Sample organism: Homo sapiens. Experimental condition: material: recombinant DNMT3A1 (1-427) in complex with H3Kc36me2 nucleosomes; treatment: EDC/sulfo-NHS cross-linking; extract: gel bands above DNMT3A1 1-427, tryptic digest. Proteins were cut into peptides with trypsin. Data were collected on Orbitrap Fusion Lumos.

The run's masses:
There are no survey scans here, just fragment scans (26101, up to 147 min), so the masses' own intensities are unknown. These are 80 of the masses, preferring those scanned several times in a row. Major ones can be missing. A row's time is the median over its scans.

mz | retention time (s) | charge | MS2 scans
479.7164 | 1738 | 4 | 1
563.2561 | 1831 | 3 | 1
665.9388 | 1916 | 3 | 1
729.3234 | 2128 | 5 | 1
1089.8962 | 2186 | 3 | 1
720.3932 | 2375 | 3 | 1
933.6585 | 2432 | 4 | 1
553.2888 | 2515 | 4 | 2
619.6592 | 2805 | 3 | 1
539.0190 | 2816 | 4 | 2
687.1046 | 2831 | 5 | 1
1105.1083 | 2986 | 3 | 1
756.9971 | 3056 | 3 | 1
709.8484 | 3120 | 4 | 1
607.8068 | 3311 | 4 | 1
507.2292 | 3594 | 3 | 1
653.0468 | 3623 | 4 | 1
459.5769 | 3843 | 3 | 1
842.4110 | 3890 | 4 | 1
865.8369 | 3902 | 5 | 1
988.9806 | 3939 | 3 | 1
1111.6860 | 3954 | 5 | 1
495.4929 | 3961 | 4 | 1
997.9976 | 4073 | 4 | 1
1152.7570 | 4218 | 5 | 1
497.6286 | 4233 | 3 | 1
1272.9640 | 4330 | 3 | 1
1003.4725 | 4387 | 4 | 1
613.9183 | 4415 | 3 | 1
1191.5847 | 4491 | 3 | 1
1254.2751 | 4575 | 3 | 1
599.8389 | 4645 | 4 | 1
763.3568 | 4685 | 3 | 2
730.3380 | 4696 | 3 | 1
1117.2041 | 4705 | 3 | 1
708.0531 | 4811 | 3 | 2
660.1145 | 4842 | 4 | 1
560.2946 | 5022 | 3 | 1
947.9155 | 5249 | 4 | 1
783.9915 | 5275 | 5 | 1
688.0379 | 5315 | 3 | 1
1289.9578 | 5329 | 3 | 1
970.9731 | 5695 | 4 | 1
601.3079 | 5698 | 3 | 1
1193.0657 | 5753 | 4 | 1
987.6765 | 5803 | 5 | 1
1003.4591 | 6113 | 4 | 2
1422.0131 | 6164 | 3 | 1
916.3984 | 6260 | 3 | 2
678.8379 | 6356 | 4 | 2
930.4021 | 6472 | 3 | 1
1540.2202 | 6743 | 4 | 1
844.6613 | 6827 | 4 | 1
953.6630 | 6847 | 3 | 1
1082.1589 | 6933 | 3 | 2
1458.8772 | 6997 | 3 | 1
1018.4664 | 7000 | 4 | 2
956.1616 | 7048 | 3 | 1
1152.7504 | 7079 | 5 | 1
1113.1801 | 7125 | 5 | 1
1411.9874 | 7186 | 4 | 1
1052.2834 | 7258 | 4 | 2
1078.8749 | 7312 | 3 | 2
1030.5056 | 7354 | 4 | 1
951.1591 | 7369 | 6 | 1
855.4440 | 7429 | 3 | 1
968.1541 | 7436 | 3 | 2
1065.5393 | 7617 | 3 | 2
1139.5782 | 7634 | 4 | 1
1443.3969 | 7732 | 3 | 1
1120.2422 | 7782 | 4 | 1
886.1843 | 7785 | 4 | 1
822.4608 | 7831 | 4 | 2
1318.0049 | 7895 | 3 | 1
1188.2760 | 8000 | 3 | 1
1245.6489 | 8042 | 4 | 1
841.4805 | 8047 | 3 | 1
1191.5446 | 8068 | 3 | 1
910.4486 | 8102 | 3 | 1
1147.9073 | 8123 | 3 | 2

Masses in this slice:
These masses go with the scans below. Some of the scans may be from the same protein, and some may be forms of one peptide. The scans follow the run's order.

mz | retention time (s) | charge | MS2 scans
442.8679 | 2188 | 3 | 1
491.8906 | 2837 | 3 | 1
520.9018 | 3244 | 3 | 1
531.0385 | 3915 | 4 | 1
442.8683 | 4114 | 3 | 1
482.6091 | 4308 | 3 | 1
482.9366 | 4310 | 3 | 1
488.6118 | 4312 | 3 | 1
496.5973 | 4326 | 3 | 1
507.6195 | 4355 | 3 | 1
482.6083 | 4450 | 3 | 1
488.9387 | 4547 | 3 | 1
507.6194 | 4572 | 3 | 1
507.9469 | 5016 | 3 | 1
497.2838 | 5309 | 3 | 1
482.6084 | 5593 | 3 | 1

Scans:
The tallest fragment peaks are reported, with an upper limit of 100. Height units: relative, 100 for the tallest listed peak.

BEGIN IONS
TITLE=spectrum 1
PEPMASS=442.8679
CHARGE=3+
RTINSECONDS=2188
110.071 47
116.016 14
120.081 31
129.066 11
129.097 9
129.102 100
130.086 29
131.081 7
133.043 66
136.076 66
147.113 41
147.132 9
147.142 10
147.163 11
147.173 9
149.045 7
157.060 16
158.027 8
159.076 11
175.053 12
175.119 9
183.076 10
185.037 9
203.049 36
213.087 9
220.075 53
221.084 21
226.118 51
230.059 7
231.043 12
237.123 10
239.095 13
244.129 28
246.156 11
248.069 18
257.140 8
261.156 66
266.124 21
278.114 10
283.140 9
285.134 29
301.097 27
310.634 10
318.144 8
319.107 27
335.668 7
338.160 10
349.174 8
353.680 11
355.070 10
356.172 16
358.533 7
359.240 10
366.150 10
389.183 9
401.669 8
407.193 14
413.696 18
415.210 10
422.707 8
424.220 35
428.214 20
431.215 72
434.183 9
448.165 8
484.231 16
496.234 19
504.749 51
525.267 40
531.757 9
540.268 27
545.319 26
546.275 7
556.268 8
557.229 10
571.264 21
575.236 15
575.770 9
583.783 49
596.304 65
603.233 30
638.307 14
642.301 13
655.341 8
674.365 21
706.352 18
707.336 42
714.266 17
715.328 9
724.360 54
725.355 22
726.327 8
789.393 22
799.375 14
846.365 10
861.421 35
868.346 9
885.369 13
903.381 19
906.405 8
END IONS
Fragment annotation:
| m/z | ion |
|---|---|
| 147.113 | y1 +K |
| 261.156 | y2 +N |
| 131.081 | y2^2 |
| 424.220 | y3 +Y |
| 525.267 | y4 +T |
| 596.304 | y5 +A |
| 724.360 | y6 +Q |
| 861.421 | y7 +H |
| 431.215 | y7^2 |
| 504.749 | y8^2 +F |
| 540.268 | y9^2 +A |
| 583.783 | y10^2 +S |
| 248.069 | b2 +C[Carbamidomethyl]S |
| 319.107 | b3 +A |
| 603.233 | b5 +FH |
| 366.150 | b6^2 +Q |
| 401.669 | b7^2 +A |
| 903.381 | b8 +T |
| 129.102 | y1-H2O |
| 130.086 | y1-NH3 |
| 244.129 | y2-NH3 |
| 407.193 | y3-NH3 |
| 706.352 | y6-H2O |
| 707.336 | y6-NH3 |
| 353.680 | y6-H2O^2 |
| 496.234 | y8-NH3^2 |
| 531.757 | y9-NH3^2 |
| 230.059 | b2-H2O |
| 301.097 | b3-H2O |
| 448.165 | b4-H2O |
| 714.266 | b6-NH3 |
| 885.369 | b8-H2O |
| 133.043 | a1 |
| 220.075 | a2 |
| 575.236 | a5 |
| 159.076 | internal-SA |
| 257.140 | internal-FH-CO |
| 266.124 | internal-HQ |
| 278.114 | internal-YN |
| 285.134 | internal-FH |
| 356.172 | internal-AFH |
| 484.231 | internal-AFHQ |
| 110.071 | imm(H) |
| 120.081 | imm(F) |
| 136.076 | imm(Y) |
Peptide call: C[Carbamidomethyl]SAFHQATYNK (99%)

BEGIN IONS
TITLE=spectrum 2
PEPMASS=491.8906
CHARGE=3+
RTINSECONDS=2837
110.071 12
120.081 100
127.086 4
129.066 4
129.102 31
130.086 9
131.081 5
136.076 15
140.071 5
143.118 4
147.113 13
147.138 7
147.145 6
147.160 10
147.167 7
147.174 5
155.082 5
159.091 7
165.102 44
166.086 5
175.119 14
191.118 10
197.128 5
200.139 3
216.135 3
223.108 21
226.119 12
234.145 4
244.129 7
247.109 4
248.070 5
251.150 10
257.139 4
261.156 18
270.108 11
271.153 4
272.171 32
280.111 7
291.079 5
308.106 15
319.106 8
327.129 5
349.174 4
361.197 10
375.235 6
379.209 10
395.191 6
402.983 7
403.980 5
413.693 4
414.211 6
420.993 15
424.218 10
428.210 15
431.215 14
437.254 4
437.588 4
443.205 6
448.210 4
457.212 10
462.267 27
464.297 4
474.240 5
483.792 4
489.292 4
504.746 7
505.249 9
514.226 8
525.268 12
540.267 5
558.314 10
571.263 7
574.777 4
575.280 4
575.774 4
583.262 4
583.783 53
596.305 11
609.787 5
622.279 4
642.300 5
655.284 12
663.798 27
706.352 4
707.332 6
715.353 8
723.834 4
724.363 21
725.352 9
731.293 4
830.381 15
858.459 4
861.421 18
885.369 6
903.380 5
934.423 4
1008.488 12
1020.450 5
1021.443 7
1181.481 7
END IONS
Compared with scan 1, the neutral mass is about 147.07 Da heavier. The peaks in common include scan 1's y4, y5, y6, y7, y7^2, y8^2, y9^2 and y10^2.
Fragment annotation:
| m/z | ion |
|---|---|
| 147.113 | y1 +K |
| 261.156 | y2 +N |
| 131.081 | y2^2 |
| 424.218 | y3 +Y |
| 525.268 | y4 +T |
| 596.305 | y5 +A |
| 724.363 | y6 +Q |
| 861.421 | y7 +H |
| 431.215 | y7^2 |
| 1008.488 | y8 +F |
| 504.746 | y8^2 |
| 540.267 | y9^2 +A |
| 583.783 | y10^2 +S |
| 663.798 | y11^2 +C[Carbamidomethyl] |
| 308.106 | b2 +FC[Carbamidomethyl] |
| 129.102 | y1-H2O |
| 130.086 | y1-NH3 |
| 244.129 | y2-NH3 |
| 706.352 | y6-H2O |
| 707.332 | y6-NH3 |
| 574.777 | y10-H2O^2 |
| 280.111 | a2 |
| 248.070 | internal-C[Carbamidomethyl]S |
| 319.106 | internal-C[Carbamidomethyl]SA |
| 443.205 | internal-SAFH |
| 110.071 | imm(H) |
| 120.081 | imm(F) |
| 136.076 | imm(Y) |
| 575.280 | y10-H2O^2+i |
Peptide call: FC[Carbamidomethyl]SAFHQATYNK (99%)

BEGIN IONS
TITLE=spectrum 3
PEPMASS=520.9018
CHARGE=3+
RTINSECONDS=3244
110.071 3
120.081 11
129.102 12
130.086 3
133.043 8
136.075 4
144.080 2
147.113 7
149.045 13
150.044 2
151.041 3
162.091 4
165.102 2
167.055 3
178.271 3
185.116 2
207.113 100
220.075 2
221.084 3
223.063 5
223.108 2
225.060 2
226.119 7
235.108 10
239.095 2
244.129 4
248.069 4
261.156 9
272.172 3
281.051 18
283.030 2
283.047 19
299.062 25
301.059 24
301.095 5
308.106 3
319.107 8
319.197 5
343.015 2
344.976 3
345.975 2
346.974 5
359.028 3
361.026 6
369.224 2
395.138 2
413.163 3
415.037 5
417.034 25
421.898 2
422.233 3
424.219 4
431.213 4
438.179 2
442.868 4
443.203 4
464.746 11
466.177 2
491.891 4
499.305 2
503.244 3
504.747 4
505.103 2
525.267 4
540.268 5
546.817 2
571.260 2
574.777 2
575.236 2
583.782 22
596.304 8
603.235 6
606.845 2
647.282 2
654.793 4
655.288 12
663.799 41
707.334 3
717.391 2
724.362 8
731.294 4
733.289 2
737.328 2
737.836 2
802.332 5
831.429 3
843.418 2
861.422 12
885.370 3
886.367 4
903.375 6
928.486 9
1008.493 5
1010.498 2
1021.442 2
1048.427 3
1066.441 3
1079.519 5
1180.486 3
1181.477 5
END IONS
Relative to scan 2, the neutral mass is about 87.03 Da heavier. The peaks in common include that scan's y6, y7, y7^2, y8, y8^2, y9^2, y10^2 and y11^2. Moved by the same mass: that scan's b2 to 395.138 (b3 here).
Fragment annotation:
| m/z | ion |
|---|---|
| 147.113 | y1 +K |
| 261.156 | y2 +N |
| 424.219 | y3 +Y |
| 525.267 | y4 +T |
| 596.304 | y5 +A |
| 724.362 | y6 +Q |
| 861.422 | y7 +H |
| 431.213 | y7^2 |
| 1008.493 | y8 +F |
| 504.747 | y8^2 |
| 1079.519 | y9 +A |
| 540.268 | y9^2 |
| 583.782 | y10^2 +S |
| 663.799 | y11^2 +C[Carbamidomethyl] |
| 442.868 | y11^3 |
| 737.328 | y12^2 +F |
| 491.891 | y12^3 |
| 235.108 | b2 +SF |
| 395.138 | b3 +C[Carbamidomethyl] |
| 129.102 | y1-H2O |
| 130.086 | y1-NH3 |
| 244.129 | y2-NH3 |
| 707.334 | y6-NH3 |
| 843.418 | y7-H2O |
| 574.777 | y10-H2O^2 |
| 654.793 | y11-H2O^2 |
| 655.288 | y11-NH3^2 |
| 207.113 | a2 |
| 220.075 | internal-C[Carbamidomethyl]S-CO |
| 248.069 | internal-C[Carbamidomethyl]S |
| 301.095 | internal-C[Carbamidomethyl]SA-H2O |
| 308.106 | internal-FC[Carbamidomethyl] |
| 319.107 | internal-C[Carbamidomethyl]SA |
| 443.203 | internal-SAFH |
| 466.177 | internal-FC[Carbamidomethyl]SA |
| 110.071 | imm(H) |
| 120.081 | imm(F) |
| 133.043 | imm(C(cam)) |
| 136.075 | imm(Y) |
| 737.836 | y12^2+i |
Peptide call: SFC[Carbamidomethyl]SAFHQATYNK (99%)

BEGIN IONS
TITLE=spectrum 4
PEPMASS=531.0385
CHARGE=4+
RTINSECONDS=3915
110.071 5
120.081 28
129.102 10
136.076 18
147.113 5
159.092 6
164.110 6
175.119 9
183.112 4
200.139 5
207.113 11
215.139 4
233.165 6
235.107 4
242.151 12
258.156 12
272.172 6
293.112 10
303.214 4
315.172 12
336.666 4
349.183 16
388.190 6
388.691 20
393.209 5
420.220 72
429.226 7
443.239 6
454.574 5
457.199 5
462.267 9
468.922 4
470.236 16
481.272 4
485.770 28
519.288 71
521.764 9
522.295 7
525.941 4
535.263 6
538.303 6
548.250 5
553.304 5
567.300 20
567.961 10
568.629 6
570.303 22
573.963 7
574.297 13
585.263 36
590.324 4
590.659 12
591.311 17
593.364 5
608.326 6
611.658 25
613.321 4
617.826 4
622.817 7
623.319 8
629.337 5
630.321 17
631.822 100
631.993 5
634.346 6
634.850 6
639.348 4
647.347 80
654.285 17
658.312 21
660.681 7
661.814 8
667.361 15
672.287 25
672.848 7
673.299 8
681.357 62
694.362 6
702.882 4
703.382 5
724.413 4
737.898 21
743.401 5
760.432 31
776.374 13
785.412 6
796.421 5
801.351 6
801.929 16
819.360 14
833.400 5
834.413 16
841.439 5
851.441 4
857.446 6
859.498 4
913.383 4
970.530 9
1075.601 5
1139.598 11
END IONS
Fragment annotation: none
Peptide call: no peptide assigned

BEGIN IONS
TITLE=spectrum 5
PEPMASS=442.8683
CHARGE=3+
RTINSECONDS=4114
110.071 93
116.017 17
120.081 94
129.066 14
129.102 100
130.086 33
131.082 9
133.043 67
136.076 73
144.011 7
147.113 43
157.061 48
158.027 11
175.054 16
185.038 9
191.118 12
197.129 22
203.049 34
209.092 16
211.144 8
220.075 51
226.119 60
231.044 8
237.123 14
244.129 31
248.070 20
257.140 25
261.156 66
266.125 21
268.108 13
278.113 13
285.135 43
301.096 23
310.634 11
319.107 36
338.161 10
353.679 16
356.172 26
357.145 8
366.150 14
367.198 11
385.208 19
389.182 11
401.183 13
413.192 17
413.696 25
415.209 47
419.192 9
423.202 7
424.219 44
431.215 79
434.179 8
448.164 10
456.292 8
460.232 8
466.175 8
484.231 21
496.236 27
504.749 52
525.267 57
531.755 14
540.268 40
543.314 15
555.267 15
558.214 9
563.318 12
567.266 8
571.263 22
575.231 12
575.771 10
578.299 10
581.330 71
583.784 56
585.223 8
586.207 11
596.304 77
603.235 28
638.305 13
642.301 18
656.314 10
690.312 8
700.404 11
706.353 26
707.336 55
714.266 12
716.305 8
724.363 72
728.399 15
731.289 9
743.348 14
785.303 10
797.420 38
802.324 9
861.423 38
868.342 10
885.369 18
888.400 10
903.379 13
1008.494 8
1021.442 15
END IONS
The same precursor as scan 1, but 32 min later. The peaks in common include that scan's y4, y5, y6, y7, y7^2, y8^2, y9^2 and y10^2.
Fragment annotation:
| m/z | ion |
|---|---|
| 147.113 | y1 +K |
| 261.156 | y2 +N |
| 131.082 | y2^2 |
| 424.219 | y3 +Y |
| 525.267 | y4 +T |
| 596.304 | y5 +A |
| 724.363 | y6 +Q |
| 861.423 | y7 +H |
| 431.215 | y7^2 |
| 1008.494 | y8 +F |
| 504.749 | y8^2 |
| 540.268 | y9^2 +A |
| 583.784 | y10^2 +S |
| 248.070 | b2 +C[Carbamidomethyl]S |
| 319.107 | b3 +A |
| 466.175 | b4 +F |
| 603.235 | b5 +H |
| 731.289 | b6 +Q |
| 366.150 | b6^2 |
| 802.324 | b7 +A |
| 903.379 | b8 +T |
| 129.102 | y1-H2O |
| 130.086 | y1-NH3 |
| 244.129 | y2-NH3 |
| 578.299 | y5-H2O |
| 706.353 | y6-H2O |
| 707.336 | y6-NH3 |
| 353.679 | y6-H2O^2 |
| 496.236 | y8-NH3^2 |
| 531.755 | y9-NH3^2 |
| 301.096 | b3-H2O |
| 448.164 | b4-H2O |
| 585.223 | b5-H2O |
| 714.266 | b6-NH3 |
| 357.145 | b6-H2O^2 |
| 785.303 | b7-NH3 |
| 885.369 | b8-H2O |
| 133.043 | a1 |
| 220.075 | a2 |
| 257.140 | internal-FH-CO |
| 266.125 | internal-HQ |
| 278.113 | internal-YN |
| 285.135 | internal-FH |
| 356.172 | internal-AFH |
| 413.192 | internal-FHQ |
| 484.231 | internal-AFHQ |
| 110.071 | imm(H) |
| 120.081 | imm(F) |
| 136.076 | imm(Y) |
Peptide call: C[Carbamidomethyl]SAFHQATYNK (99%)

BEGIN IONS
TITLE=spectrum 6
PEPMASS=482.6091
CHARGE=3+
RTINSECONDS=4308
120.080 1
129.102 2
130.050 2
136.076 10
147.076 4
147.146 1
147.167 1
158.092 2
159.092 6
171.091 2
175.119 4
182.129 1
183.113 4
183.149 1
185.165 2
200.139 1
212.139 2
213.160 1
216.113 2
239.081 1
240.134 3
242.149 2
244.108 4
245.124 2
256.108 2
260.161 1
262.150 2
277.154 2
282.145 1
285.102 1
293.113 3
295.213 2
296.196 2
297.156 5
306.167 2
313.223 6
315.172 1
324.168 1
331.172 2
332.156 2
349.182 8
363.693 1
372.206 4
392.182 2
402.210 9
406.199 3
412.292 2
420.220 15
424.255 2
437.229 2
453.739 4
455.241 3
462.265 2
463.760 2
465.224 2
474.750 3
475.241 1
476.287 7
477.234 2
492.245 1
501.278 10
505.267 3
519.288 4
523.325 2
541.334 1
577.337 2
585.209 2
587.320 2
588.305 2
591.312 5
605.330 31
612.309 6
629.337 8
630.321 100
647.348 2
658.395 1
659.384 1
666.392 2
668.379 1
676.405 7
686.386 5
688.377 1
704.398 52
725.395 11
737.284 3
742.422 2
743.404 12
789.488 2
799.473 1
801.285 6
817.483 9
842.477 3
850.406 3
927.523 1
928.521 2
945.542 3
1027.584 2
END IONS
Fragment annotation: none
Peptide call: unidentified

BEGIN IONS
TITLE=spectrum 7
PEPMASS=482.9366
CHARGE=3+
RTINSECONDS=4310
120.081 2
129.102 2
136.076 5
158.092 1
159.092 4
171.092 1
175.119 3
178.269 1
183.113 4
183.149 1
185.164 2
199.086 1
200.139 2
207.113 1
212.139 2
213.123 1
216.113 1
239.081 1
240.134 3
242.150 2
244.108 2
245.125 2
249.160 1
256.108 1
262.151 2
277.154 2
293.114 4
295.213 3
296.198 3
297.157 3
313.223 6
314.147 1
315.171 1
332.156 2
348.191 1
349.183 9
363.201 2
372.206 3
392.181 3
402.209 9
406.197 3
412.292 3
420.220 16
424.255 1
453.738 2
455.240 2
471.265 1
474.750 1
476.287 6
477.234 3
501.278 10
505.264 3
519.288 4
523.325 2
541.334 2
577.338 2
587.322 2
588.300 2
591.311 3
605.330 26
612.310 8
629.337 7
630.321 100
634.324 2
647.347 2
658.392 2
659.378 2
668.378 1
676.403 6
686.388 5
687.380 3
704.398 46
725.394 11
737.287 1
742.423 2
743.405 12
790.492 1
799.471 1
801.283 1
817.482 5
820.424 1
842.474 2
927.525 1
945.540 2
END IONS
Fragment annotation:
| m/z | ion |
|---|---|
| 175.119 | y1 +R |
| 262.151 | y2 +S |
| 349.183 | y3 +S |
| 420.220 | y4 +A |
| 519.288 | y5 +V |
| 630.321 | y6 +Q[Ammonia-loss] |
| 743.405 | y7 +L |
| 372.206 | y7^2 |
| 842.474 | y8 +V |
| 200.139 | b2 +KA |
| 313.223 | b3 +I |
| 476.287 | b4 +Y |
| 605.330 | b5 +E |
| 704.398 | b6 +V |
| 817.482 | b7 +L |
| 158.092 | y1-NH3 |
| 245.125 | y2-NH3 |
| 332.156 | y3-NH3 |
| 402.209 | y4-H2O |
| 501.278 | y5-H2O |
| 612.310 | y6-H2O |
| 725.394 | y7-H2O |
| 363.201 | y7-H2O^2 |
| 183.113 | b2-NH3 |
| 295.213 | b3-H2O |
| 296.198 | b3-NH3 |
| 587.322 | b5-H2O |
| 588.300 | b5-NH3 |
| 686.388 | b6-H2O |
| 799.471 | b7-H2O |
| 577.338 | a5 |
| 676.403 | a6 |
| 249.160 | internal-IY-CO |
| 277.154 | internal-IY |
| 293.114 | internal-YE |
| 348.191 | internal-AIY |
| 392.181 | internal-YEV |
| 406.197 | internal-IYE |
| 477.234 | internal-AIYE |
| 505.264 | internal-IYEV |
| 136.076 | imm(Y) |
Peptide call: KAIYEVLQ[Ammonia-loss]VASSR (75%)

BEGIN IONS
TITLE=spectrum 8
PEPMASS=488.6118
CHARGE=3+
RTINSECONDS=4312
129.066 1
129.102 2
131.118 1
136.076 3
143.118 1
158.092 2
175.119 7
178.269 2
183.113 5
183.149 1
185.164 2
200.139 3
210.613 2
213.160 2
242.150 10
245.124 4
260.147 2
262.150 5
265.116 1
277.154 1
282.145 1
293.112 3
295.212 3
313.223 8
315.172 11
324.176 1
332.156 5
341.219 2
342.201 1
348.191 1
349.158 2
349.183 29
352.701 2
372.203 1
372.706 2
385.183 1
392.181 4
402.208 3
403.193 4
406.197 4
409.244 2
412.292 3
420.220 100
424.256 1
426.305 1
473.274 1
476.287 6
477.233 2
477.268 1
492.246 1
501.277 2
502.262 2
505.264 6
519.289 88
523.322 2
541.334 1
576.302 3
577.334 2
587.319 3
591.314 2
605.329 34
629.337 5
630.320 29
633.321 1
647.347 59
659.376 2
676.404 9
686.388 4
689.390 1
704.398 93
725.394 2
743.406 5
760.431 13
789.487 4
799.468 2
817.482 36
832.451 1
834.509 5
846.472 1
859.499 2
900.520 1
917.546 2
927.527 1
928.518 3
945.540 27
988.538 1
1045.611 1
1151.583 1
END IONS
Fragment annotation:
| m/z | ion |
|---|---|
| 175.119 | y1 +R |
| 262.150 | y2 +S |
| 349.183 | y3 +S |
| 420.220 | y4 +A |
| 210.613 | y4^2 |
| 519.289 | y5 +V |
| 260.147 | y5^2 |
| 647.347 | y6 +Q |
| 324.176 | y6^2 |
| 760.431 | y7 +L |
| 859.499 | y8 +V |
| 988.538 | y9 +E |
| 576.302 | y10^2 +Y |
| 200.139 | b2 +KA |
| 313.223 | b3 +I |
| 476.287 | b4 +Y |
| 605.329 | b5 +E |
| 704.398 | b6 +V |
| 352.701 | b6^2 |
| 817.482 | b7 +L |
| 409.244 | b7^2 |
| 945.540 | b8 +Q |
| 473.274 | b8^2 |
| 158.092 | y1-NH3 |
| 245.124 | y2-NH3 |
| 332.156 | y3-NH3 |
| 402.208 | y4-H2O |
| 403.193 | y4-NH3 |
| 501.277 | y5-H2O |
| 502.262 | y5-NH3 |
| 629.337 | y6-H2O |
| 630.320 | y6-NH3 |
| 315.172 | y6-H2O^2 |
| 743.406 | y7-NH3 |
| 372.203 | y7-NH3^2 |
| 183.113 | b2-NH3 |
| 295.212 | b3-H2O |
| 587.319 | b5-H2O |
| 686.388 | b6-H2O |
| 799.468 | b7-H2O |
| 927.527 | b8-H2O |
| 928.518 | b8-NH3 |
| 577.334 | a5 |
| 676.404 | a6 |
| 789.487 | a7 |
| 917.546 | a8 |
| 185.164 | internal-VL-CO |
| 213.160 | internal-VL |
| 242.150 | internal-LQ |
| 265.116 | internal-YE-CO |
| 277.154 | internal-IY |
| 293.112 | internal-YE |
| 341.219 | internal-VLQ |
| 342.201 | internal-EVL |
| 348.191 | internal-AIY |
| 392.181 | internal-YEV |
| 406.197 | internal-IYE |
| 477.233 | internal-AIYE |
| 505.264 | internal-IYEV |
| 136.076 | imm(Y) |
Peptide call: KAIYEVLQVASSR (99%)

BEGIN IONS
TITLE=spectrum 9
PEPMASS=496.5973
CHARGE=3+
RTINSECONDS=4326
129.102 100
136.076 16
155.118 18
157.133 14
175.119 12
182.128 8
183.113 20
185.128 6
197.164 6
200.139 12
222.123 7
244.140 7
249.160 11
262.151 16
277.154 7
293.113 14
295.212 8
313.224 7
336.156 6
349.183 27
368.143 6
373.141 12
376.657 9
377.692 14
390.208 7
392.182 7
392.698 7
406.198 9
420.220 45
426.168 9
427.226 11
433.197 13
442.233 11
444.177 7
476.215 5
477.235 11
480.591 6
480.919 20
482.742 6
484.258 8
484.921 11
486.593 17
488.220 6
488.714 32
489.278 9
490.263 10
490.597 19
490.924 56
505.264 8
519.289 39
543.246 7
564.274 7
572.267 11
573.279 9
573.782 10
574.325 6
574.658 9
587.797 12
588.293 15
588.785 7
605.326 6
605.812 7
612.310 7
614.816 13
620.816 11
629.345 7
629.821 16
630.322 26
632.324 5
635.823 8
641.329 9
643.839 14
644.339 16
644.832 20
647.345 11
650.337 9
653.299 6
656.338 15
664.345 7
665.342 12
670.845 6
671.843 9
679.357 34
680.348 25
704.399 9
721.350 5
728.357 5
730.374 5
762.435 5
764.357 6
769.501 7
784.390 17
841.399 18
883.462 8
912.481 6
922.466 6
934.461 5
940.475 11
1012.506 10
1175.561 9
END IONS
Fragment annotation: none
Peptide call: unknown

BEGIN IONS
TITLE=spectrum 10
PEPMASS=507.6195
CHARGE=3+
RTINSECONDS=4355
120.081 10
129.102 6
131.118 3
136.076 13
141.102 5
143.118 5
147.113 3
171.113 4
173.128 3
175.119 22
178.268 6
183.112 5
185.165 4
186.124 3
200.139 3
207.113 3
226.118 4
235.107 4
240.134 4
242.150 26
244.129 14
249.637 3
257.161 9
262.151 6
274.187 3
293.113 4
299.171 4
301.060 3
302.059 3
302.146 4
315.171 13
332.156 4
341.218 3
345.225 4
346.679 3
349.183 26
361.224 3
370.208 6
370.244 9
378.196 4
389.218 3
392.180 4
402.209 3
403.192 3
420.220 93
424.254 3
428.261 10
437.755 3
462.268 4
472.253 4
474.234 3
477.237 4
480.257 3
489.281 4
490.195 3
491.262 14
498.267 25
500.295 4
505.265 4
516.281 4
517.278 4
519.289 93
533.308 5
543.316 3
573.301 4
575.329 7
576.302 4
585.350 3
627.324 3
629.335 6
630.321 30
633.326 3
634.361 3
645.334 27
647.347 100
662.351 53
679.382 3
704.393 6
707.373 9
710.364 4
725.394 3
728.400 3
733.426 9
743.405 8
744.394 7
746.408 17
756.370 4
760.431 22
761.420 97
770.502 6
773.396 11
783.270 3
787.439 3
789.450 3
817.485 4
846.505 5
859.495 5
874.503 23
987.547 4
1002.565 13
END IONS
Compared with scan 8, this peptide measures about 57.02 Da heavier. The peaks in common include scan 8's y2, y3, y4, y5, y6, y7, y8 and y10^2. Moved by the same mass: that scan's b2 to 257.161, b3 to 370.244, b4 to 533.308, b5 to 662.351, b6 to 761.420.
Fragment annotation:
| m/z | ion |
|---|---|
| 175.119 | y1 +R |
| 262.151 | y2 +S |
| 349.183 | y3 +S |
| 420.220 | y4 +A |
| 519.289 | y5 +V |
| 647.347 | y6 +Q |
| 760.431 | y7 +L |
| 859.495 | y8 +V |
| 576.302 | y10^2 +YE |
| 257.161 | b2 +K[Carbamidomethyl]A |
| 370.244 | b3 +I |
| 533.308 | b4 +Y |
| 662.351 | b5 +E |
| 761.420 | b6 +V |
| 874.503 | b7 +L |
| 437.755 | b7^2 |
| 1002.565 | b8 +Q |
| 332.156 | y3-NH3 |
| 402.209 | y4-H2O |
| 403.192 | y4-NH3 |
| 629.335 | y6-H2O |
| 630.321 | y6-NH3 |
| 315.171 | y6-H2O^2 |
| 240.134 | b2-NH3 |
| 120.081 | b2-H2O^2 |
| 516.281 | b4-NH3 |
| 743.405 | b6-H2O |
| 744.394 | b6-NH3 |
| 733.426 | a6 |
| 846.505 | a7 |
| 143.118 | internal-VA-CO |
| 171.113 | internal-VA |
| 242.150 | internal-LQ |
| 293.113 | internal-YE |
| 299.171 | internal-QVA |
| 341.218 | internal-VLQ |
| 392.180 | internal-YEV |
| 477.237 | internal-AIYE |
| 505.265 | internal-IYEV |
| 136.076 | imm(Y) |
Peptide call: K[Carbamidomethyl]AIYEVLQVASSR (50%); alternatively [Carbamidomethyl]-KAIYEVLQVASSR (35%)
Too few site-determining ions to place the modification firmly.

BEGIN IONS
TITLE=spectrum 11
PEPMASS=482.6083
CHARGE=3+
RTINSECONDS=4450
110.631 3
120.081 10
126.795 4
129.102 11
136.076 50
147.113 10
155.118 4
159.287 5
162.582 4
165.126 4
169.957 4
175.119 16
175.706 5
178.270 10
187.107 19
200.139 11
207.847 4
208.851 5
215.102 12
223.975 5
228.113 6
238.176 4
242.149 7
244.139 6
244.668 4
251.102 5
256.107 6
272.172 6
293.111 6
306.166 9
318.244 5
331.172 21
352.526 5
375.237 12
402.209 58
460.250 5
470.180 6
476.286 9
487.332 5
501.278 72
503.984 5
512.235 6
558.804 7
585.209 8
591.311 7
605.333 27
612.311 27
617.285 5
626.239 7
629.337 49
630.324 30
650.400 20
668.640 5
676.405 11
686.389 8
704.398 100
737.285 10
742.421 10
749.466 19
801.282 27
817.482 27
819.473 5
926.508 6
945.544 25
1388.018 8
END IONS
Against scan 8, this peptide measures about 18.01 Da lighter. The peaks in common include scan 8's b2, b4, b5, b6, b7, b8 and y1. Shifted by that mass: scan 8's y2 to 244.139, y3 to 331.172, y4 to 402.209, y5 to 501.278, y6 to 629.337.
Fragment annotation:
| m/z | ion |
|---|---|
| 175.119 | y1 +R |
| 244.139 | y2 +S[Dehydrated] |
| 331.172 | y3 +S |
| 402.209 | y4 +A |
| 501.278 | y5 +V |
| 629.337 | y6 +Q |
| 742.421 | y7 +L |
| 200.139 | b2 +KA |
| 476.286 | b4 +IY |
| 605.333 | b5 +E |
| 704.398 | b6 +V |
| 817.482 | b7 +L |
| 945.544 | b8 +Q |
| 612.311 | y6-NH3 |
| 306.166 | y6-H2O^2 |
| 686.389 | b6-H2O |
| 676.405 | a6 |
| 242.149 | internal-LQ |
| 293.111 | internal-YE |
| 136.076 | imm(Y) |
Peptide call: KAIYEVLQVASS[Dehydrated]R (80%); alternatively KAIYEVLQVAS[Dehydrated]SR (10%)
Too few site-determining ions to place the modification firmly.

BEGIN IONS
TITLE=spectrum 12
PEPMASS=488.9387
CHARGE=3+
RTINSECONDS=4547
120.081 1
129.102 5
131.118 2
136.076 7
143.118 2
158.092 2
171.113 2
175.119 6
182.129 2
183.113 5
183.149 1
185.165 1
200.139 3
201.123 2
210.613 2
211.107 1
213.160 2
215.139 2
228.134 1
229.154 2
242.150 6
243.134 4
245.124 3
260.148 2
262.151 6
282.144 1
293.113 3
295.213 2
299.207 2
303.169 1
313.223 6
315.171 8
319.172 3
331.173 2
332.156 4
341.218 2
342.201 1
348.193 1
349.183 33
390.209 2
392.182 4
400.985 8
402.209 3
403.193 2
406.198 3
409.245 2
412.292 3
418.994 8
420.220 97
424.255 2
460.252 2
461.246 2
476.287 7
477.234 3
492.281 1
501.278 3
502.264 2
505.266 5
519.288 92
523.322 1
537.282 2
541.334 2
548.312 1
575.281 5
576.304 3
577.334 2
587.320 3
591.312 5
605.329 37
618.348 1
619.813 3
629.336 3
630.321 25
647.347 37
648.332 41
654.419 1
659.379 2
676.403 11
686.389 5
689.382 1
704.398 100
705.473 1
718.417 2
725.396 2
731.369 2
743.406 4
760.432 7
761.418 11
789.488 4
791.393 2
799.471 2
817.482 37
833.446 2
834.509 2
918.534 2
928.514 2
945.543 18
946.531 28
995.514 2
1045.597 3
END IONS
Fragment annotation:
| m/z | ion |
|---|---|
| 175.119 | y1 +R |
| 262.151 | y2 +S |
| 349.183 | y3 +S |
| 420.220 | y4 +A |
| 210.613 | y4^2 |
| 519.288 | y5 +V |
| 260.148 | y5^2 |
| 647.347 | y6 +Q |
| 760.432 | y7 +L |
| 576.304 | y10^2 +YEV |
| 200.139 | b2 +KA |
| 313.223 | b3 +I |
| 476.287 | b4 +Y |
| 605.329 | b5 +E |
| 303.169 | b5^2 |
| 704.398 | b6 +V |
| 817.482 | b7 +L |
| 409.245 | b7^2 |
| 945.543 | b8 +Q |
| 158.092 | y1-NH3 |
| 245.124 | y2-NH3 |
| 331.173 | y3-H2O |
| 332.156 | y3-NH3 |
| 402.209 | y4-H2O |
| 403.193 | y4-NH3 |
| 501.278 | y5-H2O |
| 502.264 | y5-NH3 |
| 629.336 | y6-H2O |
| 630.321 | y6-NH3 |
| 315.171 | y6-H2O^2 |
| 743.406 | y7-NH3 |
| 182.129 | b2-H2O |
| 183.113 | b2-NH3 |
| 295.213 | b3-H2O |
| 587.320 | b5-H2O |
| 686.389 | b6-H2O |
| 799.471 | b7-H2O |
| 928.514 | b8-NH3 |
| 577.334 | a5 |
| 676.403 | a6 |
| 789.488 | a7 |
| 143.118 | internal-VA-CO |
| 171.113 | internal-VA |
| 185.165 | internal-VL-CO |
| 213.160 | internal-VL |
| 228.134 | internal-QV |
| 242.150 | internal-LQ |
| 293.113 | internal-YE |
| 341.218 | internal-VLQ |
| 342.201 | internal-EVL |
| 348.193 | internal-AIY |
| 392.182 | internal-YEV |
| 406.198 | internal-IYE |
| 477.234 | internal-AIYE |
| 505.266 | internal-IYEV |
| 136.076 | imm(Y) |
Peptide call: KAIYEVLQVASSR as its M+1 isotope (55%); alternatively KAIYEVLQ[Deamidated]VASSR (35%)
Deamidation and a 13C precursor both add about 1 Da.

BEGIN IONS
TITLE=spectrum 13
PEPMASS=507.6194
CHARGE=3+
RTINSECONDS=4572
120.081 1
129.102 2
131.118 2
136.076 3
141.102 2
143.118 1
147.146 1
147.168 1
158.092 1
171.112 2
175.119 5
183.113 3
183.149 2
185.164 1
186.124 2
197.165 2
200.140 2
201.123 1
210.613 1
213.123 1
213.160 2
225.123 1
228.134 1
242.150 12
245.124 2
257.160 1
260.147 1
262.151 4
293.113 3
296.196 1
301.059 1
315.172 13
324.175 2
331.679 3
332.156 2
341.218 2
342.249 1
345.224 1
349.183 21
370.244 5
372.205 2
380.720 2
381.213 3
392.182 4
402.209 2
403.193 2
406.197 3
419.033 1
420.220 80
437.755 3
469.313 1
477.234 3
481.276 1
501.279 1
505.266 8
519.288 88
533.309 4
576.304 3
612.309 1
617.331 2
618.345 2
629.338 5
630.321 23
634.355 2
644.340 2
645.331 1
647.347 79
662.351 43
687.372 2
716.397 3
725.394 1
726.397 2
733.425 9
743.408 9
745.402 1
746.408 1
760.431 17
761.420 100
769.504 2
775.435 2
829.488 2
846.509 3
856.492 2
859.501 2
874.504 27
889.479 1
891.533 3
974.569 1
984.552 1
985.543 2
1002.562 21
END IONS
Relative to scan 8, the neutral mass is about 57.02 Da heavier. Shared peaks include that scan's y4^2, y5, y5^2, y6, y6^2, y7, y8 and y10^2. Moved by the same mass: that scan's b2 to 257.160, b3 to 370.244, b4 to 533.309, b5 to 662.351, b6 to 761.420.
Fragment annotation:
| m/z | ion |
|---|---|
| 175.119 | y1 +R |
| 262.151 | y2 +S |
| 349.183 | y3 +S |
| 420.220 | y4 +A |
| 210.613 | y4^2 |
| 519.288 | y5 +V |
| 260.147 | y5^2 |
| 647.347 | y6 +Q |
| 324.175 | y6^2 |
| 760.431 | y7 +L |
| 380.720 | y7^2 |
| 859.501 | y8 +V |
| 576.304 | y10^2 +YE |
| 257.160 | b2 +K[Carbamidomethyl]A |
| 370.244 | b3 +I |
| 533.309 | b4 +Y |
| 662.351 | b5 +E |
| 331.679 | b5^2 |
| 761.420 | b6 +V |
| 381.213 | b6^2 |
| 874.504 | b7 +L |
| 437.755 | b7^2 |
| 1002.562 | b8 +Q |
| 158.092 | y1-NH3 |
| 245.124 | y2-NH3 |
| 332.156 | y3-NH3 |
| 402.209 | y4-H2O |
| 403.193 | y4-NH3 |
| 501.279 | y5-H2O |
| 629.338 | y6-H2O |
| 630.321 | y6-NH3 |
| 315.172 | y6-H2O^2 |
| 120.081 | b2-H2O^2 |
| 644.340 | b5-H2O |
| 743.408 | b6-H2O |
| 372.205 | b6-H2O^2 |
| 856.492 | b7-H2O |
| 984.552 | b8-H2O |
| 985.543 | b8-NH3 |
| 342.249 | a3 |
| 634.355 | a5 |
| 733.425 | a6 |
| 846.509 | a7 |
| 974.569 | a8 |
| 143.118 | internal-VA-CO |
| 171.112 | internal-VA |
| 185.164 | internal-VL-CO |
| 200.140 | internal-QV-CO |
| 213.160 | internal-VL |
| 228.134 | internal-QV |
| 242.150 | internal-LQ |
| 293.113 | internal-YE |
| 341.218 | internal-VLQ |
| 392.182 | internal-YEV |
| 406.197 | internal-IYE |
| 477.234 | internal-AIYE |
| 505.266 | internal-IYEV |
| 136.076 | imm(Y) |
Peptide call: K[Carbamidomethyl]AIYEVLQVASSR (70%); alternatively [Carbamidomethyl]-KAIYEVLQVASSR (10%)
Too few site-determining ions to place the modification firmly.

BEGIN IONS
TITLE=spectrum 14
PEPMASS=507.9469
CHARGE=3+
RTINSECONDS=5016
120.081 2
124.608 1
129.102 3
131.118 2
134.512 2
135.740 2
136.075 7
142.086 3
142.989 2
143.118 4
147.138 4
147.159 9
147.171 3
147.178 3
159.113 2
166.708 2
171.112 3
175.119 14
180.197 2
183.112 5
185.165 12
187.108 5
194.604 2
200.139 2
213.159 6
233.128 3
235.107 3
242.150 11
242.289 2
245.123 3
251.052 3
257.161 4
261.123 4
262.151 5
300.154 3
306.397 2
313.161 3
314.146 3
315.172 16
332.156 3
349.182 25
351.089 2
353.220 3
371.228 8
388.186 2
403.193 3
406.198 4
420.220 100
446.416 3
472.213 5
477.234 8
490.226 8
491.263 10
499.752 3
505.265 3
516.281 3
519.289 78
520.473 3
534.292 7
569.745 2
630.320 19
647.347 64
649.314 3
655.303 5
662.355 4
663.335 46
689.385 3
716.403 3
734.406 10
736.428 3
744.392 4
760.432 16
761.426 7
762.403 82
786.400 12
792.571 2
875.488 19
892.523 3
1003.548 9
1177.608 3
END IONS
Against scan 8, the neutral mass is about 58.01 Da heavier. Shared peaks include that scan's y1, y2, y3, y4, y5, y6 and y7. Shifted by that mass: scan 8's b3 to 371.228, b4 to 534.292, b5 to 663.335, b6 to 762.403, b7 to 875.488.
Fragment annotation:
| m/z | ion |
|---|---|
| 175.119 | y1 +R |
| 262.151 | y2 +S |
| 349.182 | y3 +S |
| 420.220 | y4 +A |
| 519.289 | y5 +V |
| 647.347 | y6 +Q |
| 760.432 | y7 +L |
| 371.228 | b3 +K[Carboxymethyl]AI |
| 534.292 | b4 +Y |
| 663.335 | b5 +E |
| 762.403 | b6 +V |
| 875.488 | b7 +L |
| 1003.548 | b8 +Q |
| 245.123 | y2-NH3 |
| 332.156 | y3-NH3 |
| 403.193 | y4-NH3 |
| 630.320 | y6-NH3 |
| 315.172 | y6-H2O^2 |
| 353.220 | b3-H2O |
| 516.281 | b4-H2O |
| 744.392 | b6-H2O |
| 159.113 | a1 |
| 734.406 | a6 |
| 143.118 | internal-VA-CO |
| 171.112 | internal-VA |
| 185.165 | internal-VL-CO |
| 213.159 | internal-VL |
| 242.150 | internal-LQ |
| 388.186 | internal-IYE-H2O |
| 406.198 | internal-IYE |
| 477.234 | internal-AIYE |
| 505.265 | internal-IYEV |
| 136.075 | imm(Y) |
Peptide call: K[Carboxymethyl]AIYEVLQVASSR (55%)

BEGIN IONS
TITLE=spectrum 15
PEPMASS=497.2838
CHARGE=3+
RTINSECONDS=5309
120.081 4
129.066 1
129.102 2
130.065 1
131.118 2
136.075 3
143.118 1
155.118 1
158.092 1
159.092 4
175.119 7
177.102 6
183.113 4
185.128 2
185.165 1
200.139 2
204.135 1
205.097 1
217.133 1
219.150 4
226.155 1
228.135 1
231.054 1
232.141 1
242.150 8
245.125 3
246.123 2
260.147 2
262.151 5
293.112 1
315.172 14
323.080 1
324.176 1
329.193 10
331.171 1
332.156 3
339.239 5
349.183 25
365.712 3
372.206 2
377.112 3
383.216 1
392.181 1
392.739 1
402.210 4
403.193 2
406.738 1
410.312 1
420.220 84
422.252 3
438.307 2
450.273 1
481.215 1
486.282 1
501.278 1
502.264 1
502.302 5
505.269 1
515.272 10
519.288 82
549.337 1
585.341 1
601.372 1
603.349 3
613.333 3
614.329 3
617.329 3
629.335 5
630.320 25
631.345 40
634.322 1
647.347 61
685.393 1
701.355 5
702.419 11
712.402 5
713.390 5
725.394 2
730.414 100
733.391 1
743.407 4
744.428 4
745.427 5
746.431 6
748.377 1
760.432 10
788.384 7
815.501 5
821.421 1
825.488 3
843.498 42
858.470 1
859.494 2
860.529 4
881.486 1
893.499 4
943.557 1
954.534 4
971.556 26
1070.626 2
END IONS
Fragment annotation:
| m/z | ion |
|---|---|
| 175.119 | y1 +R |
| 262.151 | y2 +S |
| 349.183 | y3 +S |
| 420.220 | y4 +A |
| 519.288 | y5 +V |
| 260.147 | y5^2 |
| 647.347 | y6 +Q |
| 324.176 | y6^2 |
| 760.432 | y7 +L |
| 859.494 | y8 +V |
| 155.118 | b1 +[Delta:H(2)C(2)]-K |
| 226.155 | b2 +A |
| 339.239 | b3 +I |
| 502.302 | b4 +Y |
| 631.345 | b5 +E |
| 730.414 | b6 +V |
| 365.712 | b6^2 |
| 843.498 | b7 +L |
| 422.252 | b7^2 |
| 971.556 | b8 +Q |
| 486.282 | b8^2 |
| 1070.626 | b9 +V |
| 158.092 | y1-NH3 |
| 245.125 | y2-NH3 |
| 331.171 | y3-H2O |
| 332.156 | y3-NH3 |
| 402.210 | y4-H2O |
| 403.193 | y4-NH3 |
| 501.278 | y5-H2O |
| 502.264 | y5-NH3 |
| 629.335 | y6-H2O |
| 630.320 | y6-NH3 |
| 315.172 | y6-H2O^2 |
| 743.407 | y7-NH3 |
| 372.206 | y7-NH3^2 |
| 613.333 | b5-H2O |
| 712.402 | b6-H2O |
| 713.390 | b6-NH3 |
| 825.488 | b7-H2O |
| 954.534 | b8-NH3 |
| 603.349 | a5 |
| 702.419 | a6 |
| 815.501 | a7 |
| 943.557 | a8 |
| 745.427 | parent^2 |
| 185.128 | internal-AI |
| 200.139 | internal-QV-CO |
| 228.135 | internal-QV |
| 242.150 | internal-LQ |
| 293.112 | internal-YE |
| 392.181 | internal-YEV |
| 505.269 | internal-IYEV |
| 136.075 | imm(Y) |
Peptide call: [Delta:H(2)C(2)]-KAIYEVLQVASSR (35%)

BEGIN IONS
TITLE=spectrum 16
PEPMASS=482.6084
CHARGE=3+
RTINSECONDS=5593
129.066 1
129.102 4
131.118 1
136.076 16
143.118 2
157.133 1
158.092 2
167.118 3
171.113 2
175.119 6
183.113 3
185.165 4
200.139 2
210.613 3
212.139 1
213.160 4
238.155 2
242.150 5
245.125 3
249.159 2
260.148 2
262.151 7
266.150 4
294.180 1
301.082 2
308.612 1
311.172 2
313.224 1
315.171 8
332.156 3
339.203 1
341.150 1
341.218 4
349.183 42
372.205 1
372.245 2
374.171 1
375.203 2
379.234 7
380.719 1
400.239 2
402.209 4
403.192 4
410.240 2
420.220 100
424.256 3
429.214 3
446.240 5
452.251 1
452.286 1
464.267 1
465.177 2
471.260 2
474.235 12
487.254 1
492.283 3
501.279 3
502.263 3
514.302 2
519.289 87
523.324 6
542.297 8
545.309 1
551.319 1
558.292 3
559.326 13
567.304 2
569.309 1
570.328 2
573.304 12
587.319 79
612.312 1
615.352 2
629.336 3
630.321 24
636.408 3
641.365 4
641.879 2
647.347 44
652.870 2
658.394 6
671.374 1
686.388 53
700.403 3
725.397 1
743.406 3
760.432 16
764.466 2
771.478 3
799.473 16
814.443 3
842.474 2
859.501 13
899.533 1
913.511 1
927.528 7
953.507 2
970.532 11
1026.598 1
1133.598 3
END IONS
Relative to scan 8, this peptide measures about 18.01 Da lighter. Recurring here: scan 8's y3, y4, y4^2, y5, y5^2, y6, y7 and y8. Shifted by that mass, divided by the ion's charge: scan 8's b5 to 587.319, b6 to 686.388, b7 to 799.473, b7^2 to 400.239, b8 to 927.528.
Fragment annotation:
| m/z | ion |
|---|---|
| 175.119 | y1 +R |
| 262.151 | y2 +S |
| 349.183 | y3 +S |
| 420.220 | y4 +A |
| 210.613 | y4^2 |
| 519.289 | y5 +V |
| 260.148 | y5^2 |
| 647.347 | y6 +Q |
| 760.432 | y7 +L |
| 380.719 | y7^2 |
| 859.501 | y8 +V |
| 970.532 | y9 +E[Dehydrated] |
| 1133.598 | y10 +Y |
| 567.304 | y10^2 |
| 200.139 | b2 +KA |
| 313.224 | b3 +I |
| 587.319 | b5 +YE[Dehydrated] |
| 686.388 | b6 +V |
| 799.473 | b7 +L |
| 400.239 | b7^2 |
| 927.528 | b8 +Q |
| 464.267 | b8^2 |
| 1026.598 | b9 +V |
| 158.092 | y1-NH3 |
| 245.125 | y2-NH3 |
| 332.156 | y3-NH3 |
| 402.209 | y4-H2O |
| 403.192 | y4-NH3 |
| 501.279 | y5-H2O |
| 502.263 | y5-NH3 |
| 629.336 | y6-H2O |
| 630.321 | y6-NH3 |
| 315.171 | y6-H2O^2 |
| 743.406 | y7-NH3 |
| 372.205 | y7-NH3^2 |
| 842.474 | y8-NH3 |
| 953.507 | y9-NH3 |
| 558.292 | y10-H2O^2 |
| 183.113 | b2-NH3 |
| 569.309 | b5-H2O |
| 559.326 | a5 |
| 658.394 | a6 |
| 771.478 | a7 |
| 899.533 | a8 |
| 143.118 | internal-VA-CO |
| 171.113 | internal-VA |
| 185.165 | internal-VL-CO |
| 213.160 | internal-VL |
| 242.150 | internal-LQ |
| 341.218 | internal-VLQ |
| 374.171 | internal-YE[Dehydrated]V |
| 452.251 | internal-E[Dehydrated]VLQ |
| 487.254 | internal-IYE[Dehydrated]V |
| 136.076 | imm(Y) |
Peptide call: KAIYE[Dehydrated]VLQVASSR (90%)

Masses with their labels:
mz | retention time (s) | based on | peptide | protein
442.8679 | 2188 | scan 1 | C[Carbamidomethyl]SAFHQATYNK | DNMT3A
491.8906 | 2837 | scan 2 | FC[Carbamidomethyl]SAFHQATYNK | DNMT3A
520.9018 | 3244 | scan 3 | SFC[Carbamidomethyl]SAFHQATYNK | DNMT3A
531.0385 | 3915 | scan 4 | unknown | -
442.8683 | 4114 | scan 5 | C[Carbamidomethyl]SAFHQATYNK | DNMT3A
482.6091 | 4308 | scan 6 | unknown | -
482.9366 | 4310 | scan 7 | KAIYEVLQ[Ammonia-loss]VASSR (uncertain) | DNMT3A, if the peptide is right
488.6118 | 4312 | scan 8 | KAIYEVLQVASSR | DNMT3A
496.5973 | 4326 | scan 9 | unknown | -
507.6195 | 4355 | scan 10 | K[Carbamidomethyl]AIYEVLQVASSR (site uncertain) | DNMT3A
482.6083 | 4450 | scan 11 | KAIYEVLQVASS[Dehydrated]R (site uncertain) | DNMT3A
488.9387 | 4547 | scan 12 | KAIYEVLQVASSR as its M+1 isotope (uncertain) | DNMT3A
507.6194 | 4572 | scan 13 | K[Carbamidomethyl]AIYEVLQVASSR (uncertain) | DNMT3A, if the peptide is right
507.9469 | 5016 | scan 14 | K[Carboxymethyl]AIYEVLQVASSR (uncertain) | DNMT3A, if the peptide is right
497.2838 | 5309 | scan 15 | [Delta:H(2)C(2)]-KAIYEVLQVASSR (only a guess) | DNMT3A, if the peptide is right
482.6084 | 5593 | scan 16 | KAIYE[Dehydrated]VLQVASSR | DNMT3A

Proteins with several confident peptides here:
- Scans 1, 2, 3, 5, 8, 10, 11, 12 and 16: 4 peptides of DNA (cytosine-5)-methyltransferase 3A (DNMT3A, Q9Y6K1). These scans cover residues 349-361 and 367-379 of its 912 residues. Scans 7, 13, 14 and 15 may belong here too.